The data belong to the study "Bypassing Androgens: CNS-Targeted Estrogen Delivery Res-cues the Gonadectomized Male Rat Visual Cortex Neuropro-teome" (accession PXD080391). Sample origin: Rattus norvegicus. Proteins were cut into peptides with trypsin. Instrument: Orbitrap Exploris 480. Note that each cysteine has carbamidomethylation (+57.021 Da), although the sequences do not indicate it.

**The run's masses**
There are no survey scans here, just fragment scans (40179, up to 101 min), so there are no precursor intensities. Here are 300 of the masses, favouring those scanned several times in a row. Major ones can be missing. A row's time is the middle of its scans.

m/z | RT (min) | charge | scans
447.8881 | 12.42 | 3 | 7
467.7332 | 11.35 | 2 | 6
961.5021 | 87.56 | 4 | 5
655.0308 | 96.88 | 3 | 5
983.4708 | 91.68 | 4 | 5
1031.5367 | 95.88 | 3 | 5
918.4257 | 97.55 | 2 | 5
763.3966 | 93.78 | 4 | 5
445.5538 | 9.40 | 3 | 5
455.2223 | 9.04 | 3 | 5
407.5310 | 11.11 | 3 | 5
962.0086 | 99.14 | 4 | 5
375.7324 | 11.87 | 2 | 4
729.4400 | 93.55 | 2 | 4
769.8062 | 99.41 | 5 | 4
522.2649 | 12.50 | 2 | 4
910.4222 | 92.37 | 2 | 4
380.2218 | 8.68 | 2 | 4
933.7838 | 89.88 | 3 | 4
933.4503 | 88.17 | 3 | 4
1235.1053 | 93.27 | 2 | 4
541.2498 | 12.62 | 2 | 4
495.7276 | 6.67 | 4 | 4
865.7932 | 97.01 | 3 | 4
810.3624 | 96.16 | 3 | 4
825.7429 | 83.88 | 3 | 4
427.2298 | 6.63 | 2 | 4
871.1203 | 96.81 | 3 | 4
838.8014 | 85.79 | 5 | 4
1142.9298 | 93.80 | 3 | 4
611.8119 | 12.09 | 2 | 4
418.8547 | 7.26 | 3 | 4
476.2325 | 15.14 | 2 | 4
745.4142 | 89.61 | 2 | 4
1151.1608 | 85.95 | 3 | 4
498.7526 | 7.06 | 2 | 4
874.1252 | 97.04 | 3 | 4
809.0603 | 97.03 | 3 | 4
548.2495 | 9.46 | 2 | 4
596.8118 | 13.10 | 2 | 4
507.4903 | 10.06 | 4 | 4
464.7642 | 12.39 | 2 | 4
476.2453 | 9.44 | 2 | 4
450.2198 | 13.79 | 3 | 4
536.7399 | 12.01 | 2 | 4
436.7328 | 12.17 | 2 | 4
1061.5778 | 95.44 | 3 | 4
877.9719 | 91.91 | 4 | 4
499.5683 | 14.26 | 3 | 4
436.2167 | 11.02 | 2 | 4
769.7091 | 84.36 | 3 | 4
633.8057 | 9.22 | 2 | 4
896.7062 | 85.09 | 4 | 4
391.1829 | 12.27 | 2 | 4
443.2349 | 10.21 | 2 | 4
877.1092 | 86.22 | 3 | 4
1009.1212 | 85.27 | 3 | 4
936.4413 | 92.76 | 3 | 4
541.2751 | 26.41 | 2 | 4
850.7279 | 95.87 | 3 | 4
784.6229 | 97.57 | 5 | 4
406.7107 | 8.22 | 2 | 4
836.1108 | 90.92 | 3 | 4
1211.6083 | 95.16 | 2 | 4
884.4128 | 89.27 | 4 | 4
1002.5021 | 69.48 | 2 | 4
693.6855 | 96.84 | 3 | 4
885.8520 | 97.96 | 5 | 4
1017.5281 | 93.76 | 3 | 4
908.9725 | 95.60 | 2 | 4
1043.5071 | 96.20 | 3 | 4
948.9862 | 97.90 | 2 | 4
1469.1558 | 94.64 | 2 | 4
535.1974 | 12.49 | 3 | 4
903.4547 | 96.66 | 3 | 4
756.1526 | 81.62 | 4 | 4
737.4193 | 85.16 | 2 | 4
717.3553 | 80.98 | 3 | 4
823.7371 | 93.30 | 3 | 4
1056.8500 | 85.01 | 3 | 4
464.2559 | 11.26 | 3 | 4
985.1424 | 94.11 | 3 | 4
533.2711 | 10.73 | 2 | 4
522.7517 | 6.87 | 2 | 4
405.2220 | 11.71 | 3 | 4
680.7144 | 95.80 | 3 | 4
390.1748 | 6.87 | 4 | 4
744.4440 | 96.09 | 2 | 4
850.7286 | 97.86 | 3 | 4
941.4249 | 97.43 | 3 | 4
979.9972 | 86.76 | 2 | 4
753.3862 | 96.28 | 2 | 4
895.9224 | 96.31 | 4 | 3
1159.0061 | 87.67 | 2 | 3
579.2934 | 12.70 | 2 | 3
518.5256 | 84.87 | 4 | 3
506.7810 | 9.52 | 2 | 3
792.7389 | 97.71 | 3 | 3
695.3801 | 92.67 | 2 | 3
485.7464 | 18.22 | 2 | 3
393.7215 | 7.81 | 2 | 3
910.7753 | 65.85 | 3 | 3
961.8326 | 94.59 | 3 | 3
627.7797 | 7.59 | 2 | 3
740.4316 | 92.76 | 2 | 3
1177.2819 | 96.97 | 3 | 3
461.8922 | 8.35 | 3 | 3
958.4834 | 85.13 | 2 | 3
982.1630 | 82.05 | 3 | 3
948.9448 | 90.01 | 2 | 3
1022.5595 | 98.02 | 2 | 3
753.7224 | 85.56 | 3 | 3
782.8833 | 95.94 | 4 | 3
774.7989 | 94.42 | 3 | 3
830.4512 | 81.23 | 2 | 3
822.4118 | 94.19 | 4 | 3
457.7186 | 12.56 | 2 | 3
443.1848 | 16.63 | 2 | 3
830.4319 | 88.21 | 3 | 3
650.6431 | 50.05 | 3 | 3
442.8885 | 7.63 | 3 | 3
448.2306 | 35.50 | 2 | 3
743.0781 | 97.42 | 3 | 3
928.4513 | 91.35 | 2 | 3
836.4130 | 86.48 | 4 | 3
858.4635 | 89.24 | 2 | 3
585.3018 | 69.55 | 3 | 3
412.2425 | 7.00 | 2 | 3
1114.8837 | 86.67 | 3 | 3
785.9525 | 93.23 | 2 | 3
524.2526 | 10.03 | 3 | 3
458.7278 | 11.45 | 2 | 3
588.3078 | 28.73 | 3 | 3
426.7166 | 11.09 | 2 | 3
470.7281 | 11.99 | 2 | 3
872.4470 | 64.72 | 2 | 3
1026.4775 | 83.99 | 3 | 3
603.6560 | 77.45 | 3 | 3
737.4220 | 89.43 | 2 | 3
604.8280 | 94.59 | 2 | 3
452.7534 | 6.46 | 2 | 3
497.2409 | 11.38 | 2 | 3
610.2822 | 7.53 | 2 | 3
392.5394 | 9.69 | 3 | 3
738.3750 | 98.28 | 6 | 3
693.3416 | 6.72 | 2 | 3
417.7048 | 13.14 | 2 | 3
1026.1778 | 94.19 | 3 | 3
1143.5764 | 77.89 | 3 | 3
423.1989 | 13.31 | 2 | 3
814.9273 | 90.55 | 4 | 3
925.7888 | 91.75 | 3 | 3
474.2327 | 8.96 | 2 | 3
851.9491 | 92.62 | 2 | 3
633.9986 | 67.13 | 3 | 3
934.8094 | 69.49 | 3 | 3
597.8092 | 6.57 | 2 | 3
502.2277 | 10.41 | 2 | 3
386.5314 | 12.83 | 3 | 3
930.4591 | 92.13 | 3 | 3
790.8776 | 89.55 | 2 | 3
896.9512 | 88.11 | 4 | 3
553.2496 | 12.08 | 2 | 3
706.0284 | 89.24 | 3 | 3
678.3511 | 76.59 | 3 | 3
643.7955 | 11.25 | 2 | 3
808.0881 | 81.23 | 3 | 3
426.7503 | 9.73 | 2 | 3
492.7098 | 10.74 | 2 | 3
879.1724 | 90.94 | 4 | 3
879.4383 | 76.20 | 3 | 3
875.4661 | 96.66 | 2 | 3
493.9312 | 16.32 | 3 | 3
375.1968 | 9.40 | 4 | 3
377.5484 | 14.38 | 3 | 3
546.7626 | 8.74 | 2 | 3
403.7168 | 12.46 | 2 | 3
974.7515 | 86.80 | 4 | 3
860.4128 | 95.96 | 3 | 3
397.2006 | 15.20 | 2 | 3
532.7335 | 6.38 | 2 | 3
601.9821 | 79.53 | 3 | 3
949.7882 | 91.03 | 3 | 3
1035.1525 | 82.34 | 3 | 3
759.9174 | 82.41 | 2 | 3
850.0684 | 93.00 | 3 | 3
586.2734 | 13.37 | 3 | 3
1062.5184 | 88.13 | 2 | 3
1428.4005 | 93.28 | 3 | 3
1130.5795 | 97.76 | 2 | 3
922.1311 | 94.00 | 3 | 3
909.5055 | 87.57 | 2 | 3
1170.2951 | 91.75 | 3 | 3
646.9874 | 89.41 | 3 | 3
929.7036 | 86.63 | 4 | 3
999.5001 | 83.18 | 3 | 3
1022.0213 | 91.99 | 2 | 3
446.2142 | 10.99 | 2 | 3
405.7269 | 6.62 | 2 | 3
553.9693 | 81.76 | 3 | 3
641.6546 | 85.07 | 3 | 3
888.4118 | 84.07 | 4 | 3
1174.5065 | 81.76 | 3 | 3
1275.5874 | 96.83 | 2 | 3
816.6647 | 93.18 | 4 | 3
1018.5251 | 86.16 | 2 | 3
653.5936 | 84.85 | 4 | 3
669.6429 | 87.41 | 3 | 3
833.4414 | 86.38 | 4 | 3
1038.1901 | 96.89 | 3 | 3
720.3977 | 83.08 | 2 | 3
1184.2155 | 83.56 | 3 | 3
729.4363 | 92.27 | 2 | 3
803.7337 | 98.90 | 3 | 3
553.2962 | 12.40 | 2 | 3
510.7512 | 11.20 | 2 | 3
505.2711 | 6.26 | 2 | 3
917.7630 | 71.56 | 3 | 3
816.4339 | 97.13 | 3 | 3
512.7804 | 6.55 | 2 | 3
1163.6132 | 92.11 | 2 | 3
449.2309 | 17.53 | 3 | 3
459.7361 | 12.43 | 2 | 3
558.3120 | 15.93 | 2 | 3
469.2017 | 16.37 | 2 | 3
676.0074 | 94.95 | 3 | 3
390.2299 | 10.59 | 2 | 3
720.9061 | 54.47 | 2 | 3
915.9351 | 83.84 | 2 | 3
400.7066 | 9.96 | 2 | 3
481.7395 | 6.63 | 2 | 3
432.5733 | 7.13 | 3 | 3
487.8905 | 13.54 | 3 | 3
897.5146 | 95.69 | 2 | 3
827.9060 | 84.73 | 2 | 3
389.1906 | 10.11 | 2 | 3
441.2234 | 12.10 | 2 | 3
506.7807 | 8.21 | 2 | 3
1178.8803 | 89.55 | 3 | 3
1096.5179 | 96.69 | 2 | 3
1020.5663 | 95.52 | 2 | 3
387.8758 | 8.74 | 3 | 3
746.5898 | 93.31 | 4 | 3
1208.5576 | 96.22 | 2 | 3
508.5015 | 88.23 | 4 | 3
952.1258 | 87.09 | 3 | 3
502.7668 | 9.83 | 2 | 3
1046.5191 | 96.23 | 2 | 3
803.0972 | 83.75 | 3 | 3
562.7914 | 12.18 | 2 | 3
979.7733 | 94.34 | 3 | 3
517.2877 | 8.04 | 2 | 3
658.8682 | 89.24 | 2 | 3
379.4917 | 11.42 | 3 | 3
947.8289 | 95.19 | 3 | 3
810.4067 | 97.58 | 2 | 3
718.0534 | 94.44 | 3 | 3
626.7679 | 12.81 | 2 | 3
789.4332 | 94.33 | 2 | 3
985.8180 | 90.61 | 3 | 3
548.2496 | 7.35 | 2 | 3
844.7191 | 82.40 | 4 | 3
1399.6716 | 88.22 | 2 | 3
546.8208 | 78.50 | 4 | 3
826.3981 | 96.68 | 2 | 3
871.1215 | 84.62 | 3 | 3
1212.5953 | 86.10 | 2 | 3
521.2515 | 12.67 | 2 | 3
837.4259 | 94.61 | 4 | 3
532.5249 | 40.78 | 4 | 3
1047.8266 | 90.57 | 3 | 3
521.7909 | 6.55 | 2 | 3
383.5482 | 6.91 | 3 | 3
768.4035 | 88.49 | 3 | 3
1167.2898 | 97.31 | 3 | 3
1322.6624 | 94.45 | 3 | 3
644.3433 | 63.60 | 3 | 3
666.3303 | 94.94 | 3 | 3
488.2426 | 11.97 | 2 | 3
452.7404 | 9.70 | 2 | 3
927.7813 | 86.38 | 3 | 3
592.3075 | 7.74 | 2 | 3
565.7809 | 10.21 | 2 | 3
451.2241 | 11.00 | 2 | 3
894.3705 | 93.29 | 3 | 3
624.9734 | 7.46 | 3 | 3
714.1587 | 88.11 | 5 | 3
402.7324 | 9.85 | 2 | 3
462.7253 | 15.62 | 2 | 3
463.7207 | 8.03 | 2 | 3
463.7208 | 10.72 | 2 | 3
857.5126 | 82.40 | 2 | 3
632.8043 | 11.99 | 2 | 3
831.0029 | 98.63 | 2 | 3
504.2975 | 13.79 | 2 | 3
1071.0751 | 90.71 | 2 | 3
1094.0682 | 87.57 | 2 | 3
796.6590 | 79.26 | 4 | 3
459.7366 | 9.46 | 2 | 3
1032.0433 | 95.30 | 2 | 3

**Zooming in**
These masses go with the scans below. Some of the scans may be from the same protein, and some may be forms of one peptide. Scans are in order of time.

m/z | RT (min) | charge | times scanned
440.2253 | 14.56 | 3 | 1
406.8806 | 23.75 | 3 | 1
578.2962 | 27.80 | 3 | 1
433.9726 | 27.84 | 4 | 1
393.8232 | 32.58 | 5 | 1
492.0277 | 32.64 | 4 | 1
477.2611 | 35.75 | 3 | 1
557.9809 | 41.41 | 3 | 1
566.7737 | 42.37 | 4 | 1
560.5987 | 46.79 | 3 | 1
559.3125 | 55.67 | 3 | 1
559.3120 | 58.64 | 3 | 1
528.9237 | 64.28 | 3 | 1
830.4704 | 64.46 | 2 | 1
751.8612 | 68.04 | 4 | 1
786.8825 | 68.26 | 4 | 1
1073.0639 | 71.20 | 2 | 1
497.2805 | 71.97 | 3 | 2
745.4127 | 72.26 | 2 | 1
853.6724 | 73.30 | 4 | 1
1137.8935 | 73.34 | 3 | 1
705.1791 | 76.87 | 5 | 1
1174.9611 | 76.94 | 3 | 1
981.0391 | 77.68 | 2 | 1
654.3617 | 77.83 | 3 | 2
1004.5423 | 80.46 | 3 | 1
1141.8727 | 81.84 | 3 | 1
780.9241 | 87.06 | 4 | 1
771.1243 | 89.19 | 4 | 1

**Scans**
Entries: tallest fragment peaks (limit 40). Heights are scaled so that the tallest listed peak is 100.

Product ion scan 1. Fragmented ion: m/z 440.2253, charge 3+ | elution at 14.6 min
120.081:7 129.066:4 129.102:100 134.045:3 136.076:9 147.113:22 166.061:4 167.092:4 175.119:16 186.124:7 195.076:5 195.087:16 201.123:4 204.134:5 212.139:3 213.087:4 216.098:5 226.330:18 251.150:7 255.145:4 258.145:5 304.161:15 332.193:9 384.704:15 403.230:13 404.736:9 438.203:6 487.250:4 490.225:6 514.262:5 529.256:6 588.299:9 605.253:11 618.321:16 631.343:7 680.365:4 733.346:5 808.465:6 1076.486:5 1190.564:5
Assignments: 175.119 = y1 | 258.145 = b5^2 | 304.161 = y2 | 490.225 = y4 | 605.253 = y5 | 733.346 = y6 | 1190.564 = y11
Putative peptide: KLDSAAKDADER
Probability correct: 0.99
From: Dynactin subunit 1 (Dctn1, P28023)

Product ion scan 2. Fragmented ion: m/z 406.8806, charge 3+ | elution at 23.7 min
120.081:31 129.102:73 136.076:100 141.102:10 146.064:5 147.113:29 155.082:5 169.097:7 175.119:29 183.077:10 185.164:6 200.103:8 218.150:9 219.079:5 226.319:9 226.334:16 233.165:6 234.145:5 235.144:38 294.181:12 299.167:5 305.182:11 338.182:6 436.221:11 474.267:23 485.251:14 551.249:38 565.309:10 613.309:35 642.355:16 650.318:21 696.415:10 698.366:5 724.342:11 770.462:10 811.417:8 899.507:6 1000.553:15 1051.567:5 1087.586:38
Assignments: 175.119 = y1 | 219.079 = b2 | 770.462 = y7 | 899.507 = y8 | 1000.553 = y9 | 1087.586 = y10
Putative peptide: MSTEASARPLR
Probability correct: 0.90
From: Dynactin subunit 1 (Dctn1, P28023)
Another precursor seems to contribute: YVDMSAK (2+, m/z 407.19): 147.113 = y1 | 218.150 = y2 | 305.182 = y3 | 436.221 = y4 | 551.249 = y5 | 650.318 = y6

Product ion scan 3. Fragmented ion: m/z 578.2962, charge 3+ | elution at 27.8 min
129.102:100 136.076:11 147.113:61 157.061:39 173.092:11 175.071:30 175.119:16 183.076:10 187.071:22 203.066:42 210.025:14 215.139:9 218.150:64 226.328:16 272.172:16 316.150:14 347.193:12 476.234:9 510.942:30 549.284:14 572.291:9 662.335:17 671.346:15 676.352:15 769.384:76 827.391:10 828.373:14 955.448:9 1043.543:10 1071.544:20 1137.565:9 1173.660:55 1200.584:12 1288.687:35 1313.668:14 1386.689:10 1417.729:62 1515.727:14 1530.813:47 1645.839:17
Assignments: 129.102 = y1-18 | 147.113 = y1 | 175.071 = a2 | 203.066 = b2 | 218.150 = y2 | 316.150 = b3 | 347.193 = y3 | 476.234 = y4 | 510.942 = y13^3 | 549.284 = y14^3 | 572.291 = p-18^3 | 662.335 = y6 | 827.391 = b7-17 | 955.448 = b8-17 | 1043.543 = a9 | 1071.544 = b9 | 1173.660 = y10 | 1288.687 = y11 | 1386.689 = b12 | 1417.729 = y12 | 1515.727 = b13 | 1530.813 = y13 | 1645.839 = y14
Putative peptide: SDLEDKRQVSVEEAK
Probability correct: 0.99
From: Ras-related protein Ral-A (Rala, P63322)

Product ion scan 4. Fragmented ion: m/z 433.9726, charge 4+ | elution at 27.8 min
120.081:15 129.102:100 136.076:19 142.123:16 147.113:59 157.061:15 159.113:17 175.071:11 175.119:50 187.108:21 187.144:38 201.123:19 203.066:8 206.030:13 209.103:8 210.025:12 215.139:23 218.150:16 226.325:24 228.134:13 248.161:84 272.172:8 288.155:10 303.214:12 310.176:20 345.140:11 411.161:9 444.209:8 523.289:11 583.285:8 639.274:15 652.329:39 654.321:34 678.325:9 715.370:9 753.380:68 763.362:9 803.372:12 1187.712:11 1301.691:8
Same neutral mass as scan 3, in a different charge state and at about the same time. The peaks in common include that scan's b2, y1 and y2.
Assignments: 129.102 = y1-18 | 147.113 = y1 | 175.071 = a2 | 201.123 = y2-17 | 203.066 = b2 | 218.150 = y2 | 288.155 = y5^2 | 523.289 = y9^2
Putative peptide: SDLEDKRQVSVEEAK
Probability correct: 0.90
From: Ras-related protein Ral-A (Rala, P63322)

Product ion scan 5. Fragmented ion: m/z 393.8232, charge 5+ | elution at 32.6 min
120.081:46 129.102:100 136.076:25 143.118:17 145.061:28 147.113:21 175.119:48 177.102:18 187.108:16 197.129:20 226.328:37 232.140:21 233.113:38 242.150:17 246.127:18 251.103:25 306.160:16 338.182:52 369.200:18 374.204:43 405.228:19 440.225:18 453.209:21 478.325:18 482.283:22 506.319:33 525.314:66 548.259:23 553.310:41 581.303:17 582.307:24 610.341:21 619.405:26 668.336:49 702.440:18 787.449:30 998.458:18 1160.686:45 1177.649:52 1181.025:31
Assignments: 175.119 = y1 | 232.140 = y2 | 369.200 = y3 | 374.204 = y6^2 | 478.325 = a4 | 482.283 = y4 | 506.319 = b4 | 553.310 = b9^2 | 610.341 = y5 | 619.405 = b5 | 702.440 = b6-18
Putative peptide: HRLVLTQEQLHQLHGR
Probability correct: 0.99
From: Dynactin subunit 1 (Dctn1, P28023)

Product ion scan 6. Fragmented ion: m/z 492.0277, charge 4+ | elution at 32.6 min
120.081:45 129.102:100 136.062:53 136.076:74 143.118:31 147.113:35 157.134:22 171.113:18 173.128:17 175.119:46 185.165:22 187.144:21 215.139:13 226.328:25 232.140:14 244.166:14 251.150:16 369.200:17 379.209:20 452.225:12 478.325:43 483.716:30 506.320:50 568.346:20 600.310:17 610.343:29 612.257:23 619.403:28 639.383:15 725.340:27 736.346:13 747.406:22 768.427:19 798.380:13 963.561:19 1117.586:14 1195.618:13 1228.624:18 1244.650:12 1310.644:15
The same neutral mass as scan 5, in a different charge state and at about the same time. The peaks in common include that scan's b4, b5, y1, y2, y3 and y5.
Assignments: 175.119 = y1 | 232.140 = y2 | 369.200 = y3 | 379.209 = internal QLH | 478.325 = a4 | 506.320 = b4 | 610.343 = y5 | 619.403 = b5 | 747.406 = y6 | 1117.586 = y9 | 1228.624 = y10-17
Putative peptide: HRLVLTQEQLHQLHGR
Probability correct: 0.99
From: Dynactin subunit 1 (Dctn1, P28023)

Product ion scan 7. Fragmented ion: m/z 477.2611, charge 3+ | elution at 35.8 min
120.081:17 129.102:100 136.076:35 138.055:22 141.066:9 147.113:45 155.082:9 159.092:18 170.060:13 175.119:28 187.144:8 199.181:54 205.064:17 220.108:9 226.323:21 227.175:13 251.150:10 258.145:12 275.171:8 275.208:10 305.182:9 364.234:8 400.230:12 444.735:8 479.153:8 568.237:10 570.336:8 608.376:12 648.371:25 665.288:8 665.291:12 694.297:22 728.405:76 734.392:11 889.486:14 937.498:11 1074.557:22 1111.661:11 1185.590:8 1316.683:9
Assignments: 129.102 = y1-18 | 136.076 = imm. Y | 147.113 = y1 | 199.181 = a2 | 227.175 = b2 | 275.208 = y2 | 608.376 = y5 | 937.498 = y8 | 1074.557 = y9 | 1185.590 = y10-18 | 1316.683 = y11
Putative peptide: ILEHDDVGYLKK
Probability correct: 0.99
From: Ganglioside-induced differentiation-associated protein 1-like 1 (Gdap1l1, B4F774)

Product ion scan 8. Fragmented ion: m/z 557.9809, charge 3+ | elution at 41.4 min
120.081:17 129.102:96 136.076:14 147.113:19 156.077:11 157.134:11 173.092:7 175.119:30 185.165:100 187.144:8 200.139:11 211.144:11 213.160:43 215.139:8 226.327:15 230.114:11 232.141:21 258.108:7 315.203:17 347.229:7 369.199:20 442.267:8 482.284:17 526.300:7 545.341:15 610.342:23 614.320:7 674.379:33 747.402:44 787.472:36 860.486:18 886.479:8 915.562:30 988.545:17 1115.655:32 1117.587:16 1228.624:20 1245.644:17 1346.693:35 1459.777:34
Relative to scan 5, this peptide measures about 293.16 Da lighter. Recurring here: that scan's y1, y2, y3, y4 and y5. Shifted by that mass: that scan's b4 to 213.160 (b2 here).
Assignments: 175.119 = y1 | 185.165 = a2 | 187.144 = internal LT-28 | 213.160 = b2 | 215.139 = internal LT | 230.114 = internal TQ | 232.141 = y2 | 258.108 = internal QE | 369.199 = y3 | 442.267 = internal VLTQ | 482.284 = y4 | 610.342 = y5 | 614.320 = y10-18^2 | 747.402 = y6 | 860.486 = y7 | 988.545 = y8 | 1117.587 = y9 | 1228.624 = y10-17 | 1245.644 = y10 | 1346.693 = y11 | 1459.777 = y12
Putative peptide: LVLTQEQLHQLHGR
Probability correct: 0.99
From: Dynactin subunit 1 (Dctn1, P28023)

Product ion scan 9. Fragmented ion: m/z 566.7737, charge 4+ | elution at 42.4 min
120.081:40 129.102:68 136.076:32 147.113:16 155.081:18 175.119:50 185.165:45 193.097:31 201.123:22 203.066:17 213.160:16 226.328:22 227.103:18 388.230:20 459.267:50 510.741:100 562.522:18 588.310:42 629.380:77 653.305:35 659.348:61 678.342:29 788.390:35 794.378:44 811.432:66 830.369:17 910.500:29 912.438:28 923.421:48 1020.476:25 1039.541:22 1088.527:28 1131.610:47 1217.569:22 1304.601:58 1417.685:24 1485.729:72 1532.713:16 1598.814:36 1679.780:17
Assignments: 120.081 = imm. F | 175.119 = y1 | 562.522 = p-17^4 | 830.369 = b7-17 | 1088.527 = y9 | 1217.569 = y10 | 1304.601 = y11 | 1417.685 = y12 | 1532.713 = y13 | 1679.780 = y14
Putative peptide: QAQEKFDLSENCSERPGLR
Probability correct: 0.90
From: Dynactin subunit 1 (Dctn1, P28023)

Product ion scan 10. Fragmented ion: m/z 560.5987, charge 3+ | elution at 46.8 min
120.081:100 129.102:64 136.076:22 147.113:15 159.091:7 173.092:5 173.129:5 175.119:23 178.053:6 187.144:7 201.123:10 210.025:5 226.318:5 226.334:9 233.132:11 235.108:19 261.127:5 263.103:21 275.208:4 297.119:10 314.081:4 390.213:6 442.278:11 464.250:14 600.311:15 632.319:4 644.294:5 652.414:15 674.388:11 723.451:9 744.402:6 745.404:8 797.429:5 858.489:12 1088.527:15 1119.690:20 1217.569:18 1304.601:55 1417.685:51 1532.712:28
Relative to scan 9, this peptide measures about 584.29 Da lighter. Shared peaks include scan 9's y1, y9, y10, y11, y12 and y13.
Assignments: 120.081 = imm. F | 173.129 = internal LS-28 | 175.119 = y1 | 201.123 = internal LS | 235.108 = a2 | 263.103 = b2 | 442.278 = y4 | 644.294 = y11-17^2 | 797.429 = y7-17 | 1088.527 = y9 | 1217.569 = y10 | 1304.601 = y11 | 1417.685 = y12 | 1532.712 = y13
Putative peptide: FDLSENCSERPGLR
Probability correct: 0.99
From: Dynactin subunit 1 (Dctn1, P28023)

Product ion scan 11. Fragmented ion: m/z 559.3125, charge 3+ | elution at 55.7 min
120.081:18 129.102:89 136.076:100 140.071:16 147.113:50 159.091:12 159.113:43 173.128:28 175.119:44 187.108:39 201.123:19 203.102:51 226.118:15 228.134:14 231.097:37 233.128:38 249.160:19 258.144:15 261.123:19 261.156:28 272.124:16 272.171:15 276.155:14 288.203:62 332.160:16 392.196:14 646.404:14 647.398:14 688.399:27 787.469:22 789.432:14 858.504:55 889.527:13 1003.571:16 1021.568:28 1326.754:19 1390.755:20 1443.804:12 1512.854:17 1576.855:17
Assignments: 129.102 = y1-18 | 147.113 = y1 | 159.113 = a2 | 187.108 = b2 | 261.156 = y2 | 392.196 = y3 | 1326.754 = y12-64 | 1390.755 = y12 | 1512.854 = y14-64 | 1576.855 = y14
Putative peptide: VSVTIRPGM[Oxidation]TLLMNK
Probability correct: 0.85
From: D-dopachrome decarboxylase (Ddt, P80254)

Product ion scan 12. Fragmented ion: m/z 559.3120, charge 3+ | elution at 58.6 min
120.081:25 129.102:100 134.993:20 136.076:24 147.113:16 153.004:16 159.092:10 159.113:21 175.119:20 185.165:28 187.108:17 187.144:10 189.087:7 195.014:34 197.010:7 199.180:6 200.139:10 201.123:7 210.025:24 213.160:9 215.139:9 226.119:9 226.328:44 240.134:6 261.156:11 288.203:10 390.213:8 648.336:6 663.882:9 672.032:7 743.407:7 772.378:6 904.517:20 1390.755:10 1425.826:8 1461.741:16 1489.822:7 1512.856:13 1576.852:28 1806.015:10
Assignments: 129.102 = y1-18 | 147.113 = y1 | 159.113 = a2 | 187.108 = b2 | 261.156 = y2 | 1390.755 = y12 | 1425.826 = y13-64 | 1489.822 = y13 | 1512.856 = y14-64 | 1576.852 = y14
Putative peptide: VSVTIRPGM[Oxidation]TLLMNK
Probability correct: 0.50
Other candidates: VSVTIRPGMTLLM[Oxidation]NK [0.40]
The doubt is over which residue is modified.
From: D-dopachrome decarboxylase (Ddt, P80254)

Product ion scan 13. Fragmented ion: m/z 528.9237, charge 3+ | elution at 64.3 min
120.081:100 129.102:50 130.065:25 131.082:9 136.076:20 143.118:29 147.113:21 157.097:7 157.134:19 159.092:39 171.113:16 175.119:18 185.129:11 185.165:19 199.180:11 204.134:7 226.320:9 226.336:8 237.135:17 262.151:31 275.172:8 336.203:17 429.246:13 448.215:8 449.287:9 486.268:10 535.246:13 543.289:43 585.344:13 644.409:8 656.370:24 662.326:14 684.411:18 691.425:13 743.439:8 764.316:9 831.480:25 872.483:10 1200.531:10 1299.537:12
Assignments: 159.092 = imm. W | 175.119 = y1 | 237.135 = b2 | 262.151 = y2 | 336.203 = b3 | 448.215 = y4 | 449.287 = b4 | 535.246 = y5 | 764.316 = y7
Putative peptide: VHVLWWNDSADSR
Probability correct: 0.99
From: Nipsnap homolog 3A (C. elegans) (Nipsnap3b, A0A8I6G695)
Another precursor seems to contribute: M[Oxidation]KPLVVFVLGGPGAGK (3+, m/z 529.31): 147.113 = y1 | 204.134 = y2 | 275.172 = y3 | 429.246 = y5 | 486.268 = y6 | 543.289 = y7 | 585.344 = b5 | 656.370 = y8 | 684.411 = b6 | 831.480 = b7

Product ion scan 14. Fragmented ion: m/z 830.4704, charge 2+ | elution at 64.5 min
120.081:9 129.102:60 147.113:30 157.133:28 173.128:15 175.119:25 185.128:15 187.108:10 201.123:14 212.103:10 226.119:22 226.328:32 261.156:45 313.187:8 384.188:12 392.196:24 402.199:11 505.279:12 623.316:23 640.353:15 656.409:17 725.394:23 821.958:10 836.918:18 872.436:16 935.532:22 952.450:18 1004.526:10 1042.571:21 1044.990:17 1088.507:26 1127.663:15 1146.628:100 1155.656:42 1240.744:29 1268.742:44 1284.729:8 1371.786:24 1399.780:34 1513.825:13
Compared with scan 11, this peptide measures about 15.99 Da lighter. Shared peaks include that scan's b2, y1, y2 and y3.
Assignments: 129.102 = y1-18 | 147.113 = y1 | 187.108 = b2 | 261.156 = y2 | 392.196 = y3 | 505.279 = y4 | 656.409 = b6 | 821.958 = p-17^2 | 1004.526 = y9 | 1042.571 = b10 | 1127.663 = a11 | 1155.656 = b11 | 1240.744 = a12 | 1268.742 = b12 | 1371.786 = a13 | 1399.780 = b13 | 1513.825 = b14
Putative peptide: VSVTIRPGMTLLMNK
Probability correct: 0.99
From: D-dopachrome decarboxylase (Ddt, P80254)

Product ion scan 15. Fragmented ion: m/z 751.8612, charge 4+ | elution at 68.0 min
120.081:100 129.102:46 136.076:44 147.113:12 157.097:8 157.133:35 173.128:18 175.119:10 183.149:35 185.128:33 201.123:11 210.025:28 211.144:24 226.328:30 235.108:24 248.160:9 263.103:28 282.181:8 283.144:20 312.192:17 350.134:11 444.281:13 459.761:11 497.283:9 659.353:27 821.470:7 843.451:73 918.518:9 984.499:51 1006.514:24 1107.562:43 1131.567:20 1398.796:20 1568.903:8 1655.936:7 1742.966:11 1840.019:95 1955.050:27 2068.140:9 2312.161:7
Assignments: no assignments
Putative peptide: no confident match

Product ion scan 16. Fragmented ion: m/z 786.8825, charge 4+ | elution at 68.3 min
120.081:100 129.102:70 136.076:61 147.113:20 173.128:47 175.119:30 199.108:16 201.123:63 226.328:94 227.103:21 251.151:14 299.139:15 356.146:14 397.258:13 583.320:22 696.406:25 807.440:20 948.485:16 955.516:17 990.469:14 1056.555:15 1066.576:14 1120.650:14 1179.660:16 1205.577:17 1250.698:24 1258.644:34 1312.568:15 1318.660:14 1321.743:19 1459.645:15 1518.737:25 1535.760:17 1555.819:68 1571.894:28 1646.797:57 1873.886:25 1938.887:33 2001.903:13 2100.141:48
Assignments: 129.102 = y1-18 | 136.076 = imm. Y | 147.113 = y1 | 299.139 = a2 | 356.146 = internal PEE | 397.258 = y3 | 583.320 = y5 | 696.406 = y6 | 807.440 = y7-17 | 955.516 = y8 | 1056.555 = y9 | 1205.577 = b9 | 1318.660 = b10 | 1518.737 = b12 | 1646.797 = b13
Putative peptide: YYQHLYSIHLAEQPEESTMQLADHIK
Probability correct: 0.90
From: Dynactin subunit 1 (Dctn1, P28023)

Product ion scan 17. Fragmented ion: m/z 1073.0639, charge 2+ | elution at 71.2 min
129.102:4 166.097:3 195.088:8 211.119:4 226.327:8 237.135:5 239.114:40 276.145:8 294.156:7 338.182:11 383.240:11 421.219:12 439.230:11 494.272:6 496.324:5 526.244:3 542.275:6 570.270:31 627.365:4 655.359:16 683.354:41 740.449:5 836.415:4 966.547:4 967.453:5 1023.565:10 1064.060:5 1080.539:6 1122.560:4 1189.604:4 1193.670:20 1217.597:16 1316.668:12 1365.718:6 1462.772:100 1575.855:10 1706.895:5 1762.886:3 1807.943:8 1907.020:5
Assignments: 129.102 = y1-18 | 211.119 = a2 | 237.135 = internal HV | 239.114 = b2 | 338.182 = b3 | 383.240 = y3 | 421.219 = b4-18 | 439.230 = b4 | 496.324 = y4 | 542.275 = a5 | 570.270 = b5 | 627.365 = y5 | 655.359 = a6 | 683.354 = b6 | 740.449 = y6 | 966.547 = y8 | 1023.565 = y9 | 1064.060 = p-18^2 | 1122.560 = b11 | 1193.670 = y11 | 1365.718 = y13 | 1462.772 = y14 | 1575.855 = y15 | 1706.895 = y16 | 1762.886 = b17 | 1807.943 = y17 | 1907.020 = y18
Putative peptide: HTVTMIPGDGIGPELMLHVK
Probability correct: 0.99
From: Isocitrate dehydrogenase [NAD] subunit gamma 1, mitochondrial (Idh3g, P41565)

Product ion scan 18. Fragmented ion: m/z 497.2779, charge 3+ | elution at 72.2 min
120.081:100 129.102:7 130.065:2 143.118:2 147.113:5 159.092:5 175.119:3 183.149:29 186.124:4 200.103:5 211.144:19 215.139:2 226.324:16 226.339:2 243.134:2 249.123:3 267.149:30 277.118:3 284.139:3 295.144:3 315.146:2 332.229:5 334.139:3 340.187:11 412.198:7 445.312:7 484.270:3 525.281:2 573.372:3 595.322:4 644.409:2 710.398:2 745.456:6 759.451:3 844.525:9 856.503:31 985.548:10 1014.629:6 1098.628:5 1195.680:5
Assignments: 120.081 = imm. F | 129.102 = y1-18 | 147.113 = y1 | 159.092 = imm. W | 183.149 = internal PL-28 | 186.124 = internal GK | 211.144 = internal PL | 215.139 = internal LE-28 | 243.134 = internal LE | 267.149 = a2 | 284.139 = internal PW | 295.144 = b2 | 315.146 = internal WQ | 332.229 = y3 | 340.187 = internal PLE | 412.198 = internal PWQ | 445.312 = y4 | 484.270 = y8-18^2 | 525.281 = internal PWQI | 573.372 = y5 | 710.398 = internal PWQIGK | 759.451 = y6 | 856.503 = y7 | 985.548 = y8 | 1098.628 = y9 | 1195.680 = y10
Putative peptide: FFPLEPWQIGKK
Probability correct: 0.99
From: D-dopachrome decarboxylase (Ddt, P80254)

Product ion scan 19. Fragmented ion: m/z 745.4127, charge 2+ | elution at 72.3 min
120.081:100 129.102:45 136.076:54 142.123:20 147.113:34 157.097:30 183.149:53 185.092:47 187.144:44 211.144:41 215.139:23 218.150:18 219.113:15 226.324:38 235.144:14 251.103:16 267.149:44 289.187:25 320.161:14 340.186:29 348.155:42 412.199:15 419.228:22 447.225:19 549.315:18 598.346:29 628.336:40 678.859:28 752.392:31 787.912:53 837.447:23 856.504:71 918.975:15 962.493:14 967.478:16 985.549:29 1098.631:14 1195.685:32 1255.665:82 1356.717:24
The same neutral mass as scan 18, at another charge and at about the same time. Shared peaks include that scan's y1, y7, y8, y9 and y10.
Assignments: 120.081 = imm. F | 129.102 = y1-18 | 147.113 = y1 | 267.149 = a2 | 340.186 = internal PLE | 412.199 = internal PWQ | 598.346 = y10^2 | 856.504 = y7 | 985.549 = y8 | 1098.631 = y9 | 1195.685 = y10
Putative peptide: FFPLEPWQIGKK
Probability correct: 0.90
From: D-dopachrome decarboxylase (Ddt, P80254)

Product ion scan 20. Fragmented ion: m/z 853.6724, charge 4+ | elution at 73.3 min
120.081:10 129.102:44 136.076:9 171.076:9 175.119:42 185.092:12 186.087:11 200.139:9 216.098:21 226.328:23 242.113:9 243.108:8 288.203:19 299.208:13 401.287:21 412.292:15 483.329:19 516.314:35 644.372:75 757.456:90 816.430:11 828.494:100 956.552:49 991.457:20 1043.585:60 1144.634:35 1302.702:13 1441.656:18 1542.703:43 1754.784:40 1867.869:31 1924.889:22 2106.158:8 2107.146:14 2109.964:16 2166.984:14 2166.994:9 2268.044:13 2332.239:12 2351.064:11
Assignments: 175.119 = y1 | 186.087 = internal GQ | 200.139 = b2 | 216.098 = internal SQ | 243.108 = internal GGQ | 288.203 = y2 | 299.208 = b3 | 401.287 = y3 | 412.292 = b4 | 483.329 = b5 | 516.314 = y4 | 644.372 = y5 | 757.456 = y6 | 816.430 = b8 | 828.494 = y7 | 956.552 = y8 | 991.457 = b19^2 | 1043.585 = y9 | 1144.634 = y10 | 1302.702 = y12 | 1441.656 = b13 | 1542.703 = b14 | 1754.784 = b16 | 1867.869 = b17 | 1924.889 = b18 | 2109.964 = b20 | 2166.994 = b21 | 2268.044 = b22 | 2351.064 = b23-18
Putative peptide: KAVLASMDNENMHTPDIGGQGTTSQAIQDIIR
Probability correct: 0.99
From: Isocitrate dehydrogenase [NAD] subunit gamma 1, mitochondrial (Idh3g, P41565)

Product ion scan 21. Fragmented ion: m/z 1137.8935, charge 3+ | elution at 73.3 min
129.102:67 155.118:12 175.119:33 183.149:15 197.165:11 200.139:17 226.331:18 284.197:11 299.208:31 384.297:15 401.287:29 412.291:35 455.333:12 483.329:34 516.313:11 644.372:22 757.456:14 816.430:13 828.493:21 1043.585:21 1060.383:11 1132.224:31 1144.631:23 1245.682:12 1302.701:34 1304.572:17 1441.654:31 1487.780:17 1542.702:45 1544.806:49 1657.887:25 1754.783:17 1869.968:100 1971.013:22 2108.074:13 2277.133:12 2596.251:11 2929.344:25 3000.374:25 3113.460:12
The same neutral mass as scan 20, at another charge and at about the same time. The peaks in common include scan 20's y3, y4, y5, y6, y7, y9, y10 and y12.
Assignments: 175.119 = y1 | 200.139 = b2 | 284.197 = internal AVL | 299.208 = b3 | 384.297 = a4 | 401.287 = y3 | 412.291 = b4 | 455.333 = a5 | 483.329 = b5 | 516.313 = y4 | 644.372 = y5 | 757.456 = y6 | 816.430 = b8 | 828.493 = y7 | 1043.585 = y9 | 1132.224 = p-17^3 | 1144.631 = y10 | 1245.682 = y11 | 1302.701 = y12 | 1441.654 = b13 | 1487.780 = y14 | 1542.702 = b14 | 1544.806 = y15 | 1657.887 = y16 | 1754.783 = b16 | 1869.968 = y18 | 1971.013 = y19 | 2108.074 = y20 | 2596.251 = y24 | 2929.344 = y27 | 3000.374 = y28 | 3113.460 = y29
Putative peptide: KAVLASMDNENMHTPDIGGQGTTSQAIQDIIR
Probability correct: 0.99
From: Isocitrate dehydrogenase [NAD] subunit gamma 1, mitochondrial (Idh3g, P41565)

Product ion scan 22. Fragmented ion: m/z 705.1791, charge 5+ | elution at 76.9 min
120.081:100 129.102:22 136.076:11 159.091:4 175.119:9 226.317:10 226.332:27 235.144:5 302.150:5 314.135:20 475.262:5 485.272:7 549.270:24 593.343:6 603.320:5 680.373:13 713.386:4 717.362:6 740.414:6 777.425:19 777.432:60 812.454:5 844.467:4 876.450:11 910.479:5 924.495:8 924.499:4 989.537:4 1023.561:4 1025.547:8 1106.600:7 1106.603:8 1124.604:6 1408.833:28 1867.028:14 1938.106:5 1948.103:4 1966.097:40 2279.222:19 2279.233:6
Assignments: 120.081 = imm. F | 175.119 = y1 | 314.135 = internal PTD | 593.343 = y5 | 680.373 = y6 | 777.425 = y7 | 924.495 = y8 | 1023.561 = b19-17^2 | 1025.547 = y9 | 1867.028 = b17 | 1938.106 = a18 | 1948.103 = b18-18 | 1966.097 = b18 | 2279.222 = b21
Putative peptide: LKDEVLKETVTQRPGATVPTDFATFPSSAFLR
Probability correct: 0.90
From: Dynactin subunit 1 (Dctn1, P28023)
Another precursor seems to contribute: VYSPHVLNLTLVDLPGM[Oxidation]TK (3+, m/z 705.05): 549.270 = y5 | 876.450 = y8 | 910.479 = b8 | 989.537 = y9 | 1124.604 = b10

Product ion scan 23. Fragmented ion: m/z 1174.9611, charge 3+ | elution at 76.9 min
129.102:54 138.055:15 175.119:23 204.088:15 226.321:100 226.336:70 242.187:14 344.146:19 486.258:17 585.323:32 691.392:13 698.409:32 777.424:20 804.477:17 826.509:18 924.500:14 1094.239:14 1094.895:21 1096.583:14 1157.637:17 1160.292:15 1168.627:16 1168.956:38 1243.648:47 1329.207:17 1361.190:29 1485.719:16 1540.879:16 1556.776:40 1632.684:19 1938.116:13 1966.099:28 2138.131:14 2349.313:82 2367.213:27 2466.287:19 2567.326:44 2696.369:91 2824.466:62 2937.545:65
Assignments: 175.119 = y1 | 242.187 = b2 | 344.146 = internal DEV | 486.258 = b4 | 585.323 = b5 | 698.409 = b6 | 777.424 = y7 | 826.509 = b7 | 924.500 = y8 | 1094.239 = y30^3 | 1096.583 = y10 | 1168.627 = p-18^3 | 1168.956 = p-17^3 | 1243.648 = y11 | 1540.879 = b13 | 1556.776 = y14 | 1938.116 = a18 | 1966.099 = b18 | 2138.131 = y20 | 2367.213 = y22 | 2466.287 = y23 | 2567.326 = y24 | 2696.369 = y25 | 2824.466 = y26 | 2937.545 = y27
Putative peptide: LKDEVLKETVTQRPGATVPTDFATFPSSAFLR picked at isotope +1
Probability correct: 0.99
From: Dynactin subunit 1 (Dctn1, P28023)

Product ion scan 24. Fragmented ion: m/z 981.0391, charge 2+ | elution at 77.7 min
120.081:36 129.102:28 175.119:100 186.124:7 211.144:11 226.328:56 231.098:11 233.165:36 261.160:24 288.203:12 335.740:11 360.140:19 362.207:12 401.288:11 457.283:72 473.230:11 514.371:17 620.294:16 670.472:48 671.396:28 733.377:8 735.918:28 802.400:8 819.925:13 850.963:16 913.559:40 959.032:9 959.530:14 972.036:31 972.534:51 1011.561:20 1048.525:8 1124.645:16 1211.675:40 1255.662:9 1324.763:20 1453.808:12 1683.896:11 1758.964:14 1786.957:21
Assignments: 120.081 = imm. F | 175.119 = y1 | 231.098 = internal TE | 233.165 = a2 | 261.160 = b2 | 288.203 = y2 | 360.140 = internal TEE | 362.207 = b3 | 401.288 = y3 | 514.371 = y4 | 620.294 = b5 | 670.472 = y5 | 671.396 = y11^2 | 733.377 = b6 | 735.918 = y12^2 | 802.400 = b7-18 | 850.963 = y14^2 | 913.559 = y7 | 972.036 = p-18^2 | 972.534 = p-17^2 | 1011.561 = y8-17 | 1048.525 = b9 | 1124.645 = y9-17 | 1211.675 = y10-17 | 1324.763 = y11-17 | 1453.808 = y12-17 | 1683.896 = y14-17 | 1758.964 = a15 | 1786.957 = b15
Putative peptide: FLTEELSLDQDRIIIR
Probability correct: 0.99
From: D-dopachrome decarboxylase (Ddt, P80254)

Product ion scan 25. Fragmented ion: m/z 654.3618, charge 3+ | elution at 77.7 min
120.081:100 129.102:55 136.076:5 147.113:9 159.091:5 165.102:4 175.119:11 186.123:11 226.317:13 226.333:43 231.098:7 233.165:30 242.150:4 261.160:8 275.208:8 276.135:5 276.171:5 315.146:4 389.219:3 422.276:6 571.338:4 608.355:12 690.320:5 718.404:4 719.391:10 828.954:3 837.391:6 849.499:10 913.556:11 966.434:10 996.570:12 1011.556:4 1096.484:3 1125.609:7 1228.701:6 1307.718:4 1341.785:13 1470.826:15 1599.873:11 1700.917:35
Same neutral mass as scan 24, at another charge and at about the same time. The peaks in common include scan 24's b2, y1 and y7.
Assignments: 120.081 = imm. F | 175.119 = y1 | 231.098 = internal TE | 233.165 = a2 | 261.160 = b2 | 571.338 = y9^2 | 913.556 = y7 | 1011.556 = y8-17 | 1228.701 = y10 | 1341.785 = y11 | 1470.826 = y12 | 1599.873 = y13 | 1700.917 = y14
Putative peptide: FLTEELSLDQDRIIIR
Probability correct: 0.99
From: D-dopachrome decarboxylase (Ddt, P80254)
Another precursor seems to contribute: GKFQDNFEFIQWFKK (3+, m/z 654.67): 147.113 = y1 | 186.123 = b2 | 275.208 = y2 | 422.276 = y3 | 608.355 = y4 | 690.320 = b6 | 837.391 = b7 | 849.499 = y6 | 966.434 = b8 | 996.570 = y7 | 1125.609 = y8

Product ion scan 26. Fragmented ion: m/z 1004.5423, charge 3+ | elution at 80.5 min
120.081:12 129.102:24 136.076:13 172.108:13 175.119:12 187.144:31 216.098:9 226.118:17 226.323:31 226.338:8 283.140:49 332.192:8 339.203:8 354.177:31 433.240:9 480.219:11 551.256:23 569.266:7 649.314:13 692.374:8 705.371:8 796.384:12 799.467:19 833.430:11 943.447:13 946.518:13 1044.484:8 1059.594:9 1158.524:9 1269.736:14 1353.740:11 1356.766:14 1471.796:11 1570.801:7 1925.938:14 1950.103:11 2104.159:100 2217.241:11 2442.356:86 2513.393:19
Assignments: 175.119 = y1 | 216.098 = b3 | 226.118 = internal APG | 283.140 = internal PGQ | 339.203 = internal PGAL | 354.177 = internal PGQA | 480.219 = b6-18 | 551.256 = b7-18 | 569.266 = b7 | 705.371 = y6 | 833.430 = y7 | 946.518 = y8 | 1059.594 = y9 | 1269.736 = y11 | 1356.766 = y12 | 1471.796 = y13 | 2104.159 = y20 | 2217.241 = y21 | 2442.356 = y24 | 2513.393 = y25
Putative peptide: GGTPGQAPGALPGPGPVKDSPLLLQQISAMR picked at isotope +1
Probability correct: 0.90
From: Dynactin subunit 1 (Dctn1, P28023)

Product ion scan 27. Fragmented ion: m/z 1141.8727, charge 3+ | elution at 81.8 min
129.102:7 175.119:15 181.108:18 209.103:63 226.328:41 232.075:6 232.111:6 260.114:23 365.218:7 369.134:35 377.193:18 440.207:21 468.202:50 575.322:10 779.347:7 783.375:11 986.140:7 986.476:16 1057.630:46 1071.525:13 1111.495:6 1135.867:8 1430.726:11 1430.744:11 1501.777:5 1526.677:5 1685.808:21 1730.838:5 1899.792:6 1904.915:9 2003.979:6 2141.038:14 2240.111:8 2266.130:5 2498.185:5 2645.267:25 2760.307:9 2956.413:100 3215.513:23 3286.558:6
Assignments: 175.119 = y1 | 181.108 = a2 | 209.103 = b2 | 232.075 = internal AC | 369.134 = b3 | 440.207 = a4 | 468.202 = b4 | 779.347 = b7 | 1057.630 = y9 | 1135.867 = p-18^3 | 1430.744 = y12 | 1730.838 = y15 | 1904.915 = y17 | 2003.979 = y18 | 2141.038 = y19 | 2240.111 = y20 | 2498.185 = y22 | 2645.267 = y23 | 2760.307 = y24 | 2956.413 = y26 | 3215.513 = y28 | 3286.558 = y29
Putative peptide: HACVPVDFEEVHVSSNADEEDIRNAIMAIR
Probability correct: 0.99
From: Isocitrate dehydrogenase [NAD] subunit gamma 1, mitochondrial (Idh3g, P41565)

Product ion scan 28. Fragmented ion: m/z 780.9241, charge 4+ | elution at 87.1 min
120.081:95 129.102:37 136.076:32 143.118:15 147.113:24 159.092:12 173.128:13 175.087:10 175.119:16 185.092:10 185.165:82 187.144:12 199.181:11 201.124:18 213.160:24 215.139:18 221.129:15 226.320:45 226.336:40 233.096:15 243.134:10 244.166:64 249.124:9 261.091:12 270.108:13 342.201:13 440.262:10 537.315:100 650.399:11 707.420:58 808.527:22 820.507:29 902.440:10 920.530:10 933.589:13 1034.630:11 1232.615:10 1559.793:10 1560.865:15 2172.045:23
Assignments: 129.102 = y1-18 | 136.076 = imm. Y | 147.113 = y1 | 185.165 = a2 | 213.160 = b2 | 244.166 = y2 | 342.201 = b3 | 808.527 = y8
Putative peptide: VIELDQYLDKEHYTLIDHSPVAAILPK
Probability correct: 0.60
From: Ectonucleotide pyrophosphatase/phosphodiesterase family member 5 (Enpp5, P84039), if the peptide is right
Another precursor seems to contribute: EMAGDNKLLGQFTLIGIPPAPR (3+, m/z 780.09): 175.119 = y1 | 261.091 = b2 | 440.262 = y4 | 537.315 = y5 | 650.399 = y6 | 707.420 = y7 | 820.507 = y8 | 933.589 = y9 | 1034.630 = y10

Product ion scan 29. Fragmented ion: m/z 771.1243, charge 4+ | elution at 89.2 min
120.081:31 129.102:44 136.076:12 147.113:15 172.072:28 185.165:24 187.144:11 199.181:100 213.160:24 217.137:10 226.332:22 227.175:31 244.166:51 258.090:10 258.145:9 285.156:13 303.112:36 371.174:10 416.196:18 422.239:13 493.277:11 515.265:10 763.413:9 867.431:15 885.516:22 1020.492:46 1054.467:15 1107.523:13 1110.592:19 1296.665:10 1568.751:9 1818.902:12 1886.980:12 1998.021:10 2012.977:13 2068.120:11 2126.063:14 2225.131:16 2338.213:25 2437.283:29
Assignments: no assignments
Putative peptide: no peptide assigned

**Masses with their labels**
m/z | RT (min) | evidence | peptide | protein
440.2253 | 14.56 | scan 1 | KLDSAAKDADER | Dctn1
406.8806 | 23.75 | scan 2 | MSTEASARPLR | Dctn1
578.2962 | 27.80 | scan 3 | SDLEDKRQVSVEEAK | Rala
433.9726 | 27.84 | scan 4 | SDLEDKRQVSVEEAK | Rala
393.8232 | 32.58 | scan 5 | HRLVLTQEQLHQLHGR | Dctn1
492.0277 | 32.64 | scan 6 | HRLVLTQEQLHQLHGR | Dctn1
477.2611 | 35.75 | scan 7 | ILEHDDVGYLKK | Gdap1l1
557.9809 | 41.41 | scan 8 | LVLTQEQLHQLHGR | Dctn1
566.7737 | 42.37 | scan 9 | QAQEKFDLSENCSERPGLR | Dctn1
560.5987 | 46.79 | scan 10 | FDLSENCSERPGLR | Dctn1
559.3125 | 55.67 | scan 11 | VSVTIRPGM[Oxidation]TLLMNK | Ddt
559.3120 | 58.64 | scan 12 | VSVTIRPGM[Oxidation]TLLMNK (site uncertain) | Ddt
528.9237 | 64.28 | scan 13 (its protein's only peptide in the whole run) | VHVLWWNDSADSR | Nipsnap3b (rests on one peptide)
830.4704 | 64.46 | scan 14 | VSVTIRPGMTLLMNK | Ddt
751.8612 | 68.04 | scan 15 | unknown | -
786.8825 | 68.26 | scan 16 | YYQHLYSIHLAEQPEESTMQLADHIK | Dctn1
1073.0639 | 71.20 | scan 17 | HTVTMIPGDGIGPELMLHVK | Idh3g
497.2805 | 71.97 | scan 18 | FFPLEPWQIGKK | Ddt
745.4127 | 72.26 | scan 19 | FFPLEPWQIGKK | Ddt
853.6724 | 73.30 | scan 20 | KAVLASMDNENMHTPDIGGQGTTSQAIQDIIR | Idh3g
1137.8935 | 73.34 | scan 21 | KAVLASMDNENMHTPDIGGQGTTSQAIQDIIR | Idh3g
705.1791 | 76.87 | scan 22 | LKDEVLKETVTQRPGATVPTDFATFPSSAFLR | Dctn1
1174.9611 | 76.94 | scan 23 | LKDEVLKETVTQRPGATVPTDFATFPSSAFLR picked at isotope +1 | Dctn1
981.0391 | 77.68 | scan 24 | FLTEELSLDQDRIIIR | Ddt
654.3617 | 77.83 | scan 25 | FLTEELSLDQDRIIIR | Ddt
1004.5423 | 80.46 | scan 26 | GGTPGQAPGALPGPGPVKDSPLLLQQISAMR picked at isotope +1 | Dctn1
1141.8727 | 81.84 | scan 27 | HACVPVDFEEVHVSSNADEEDIRNAIMAIR | Idh3g
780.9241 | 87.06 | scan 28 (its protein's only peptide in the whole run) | VIELDQYLDKEHYTLIDHSPVAAILPK (uncertain) | Enpp5, if the peptide is right (rests on one peptide)
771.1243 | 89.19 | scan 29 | unknown | -

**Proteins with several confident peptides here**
- Scans 1, 2, 5, 6, 8, 9, 10, 16, 22, 23 and 26: 9 peptides of Dynactin subunit 1 (Dctn1, P28023). These scans cover residues 18-28, 624-642, 725-750, 978-989, 1070-1100, 1204-1235 and 1262-1277 of its 1280 residues.
- Scans 11, 12, 14, 18, 19, 24 and 25: 3 peptides of D-dopachrome decarboxylase (Ddt, P80254). These scans cover residues 38-52 and 84-111 of its 118 residues.
- Scans 17, 20, 21 and 27: 3 peptides of Isocitrate dehydrogenase [NAD] subunit gamma 1, mitochondrial (Idh3g, P41565). These scans cover residues 55-74, 79-108 and 350-381 of its 393 residues.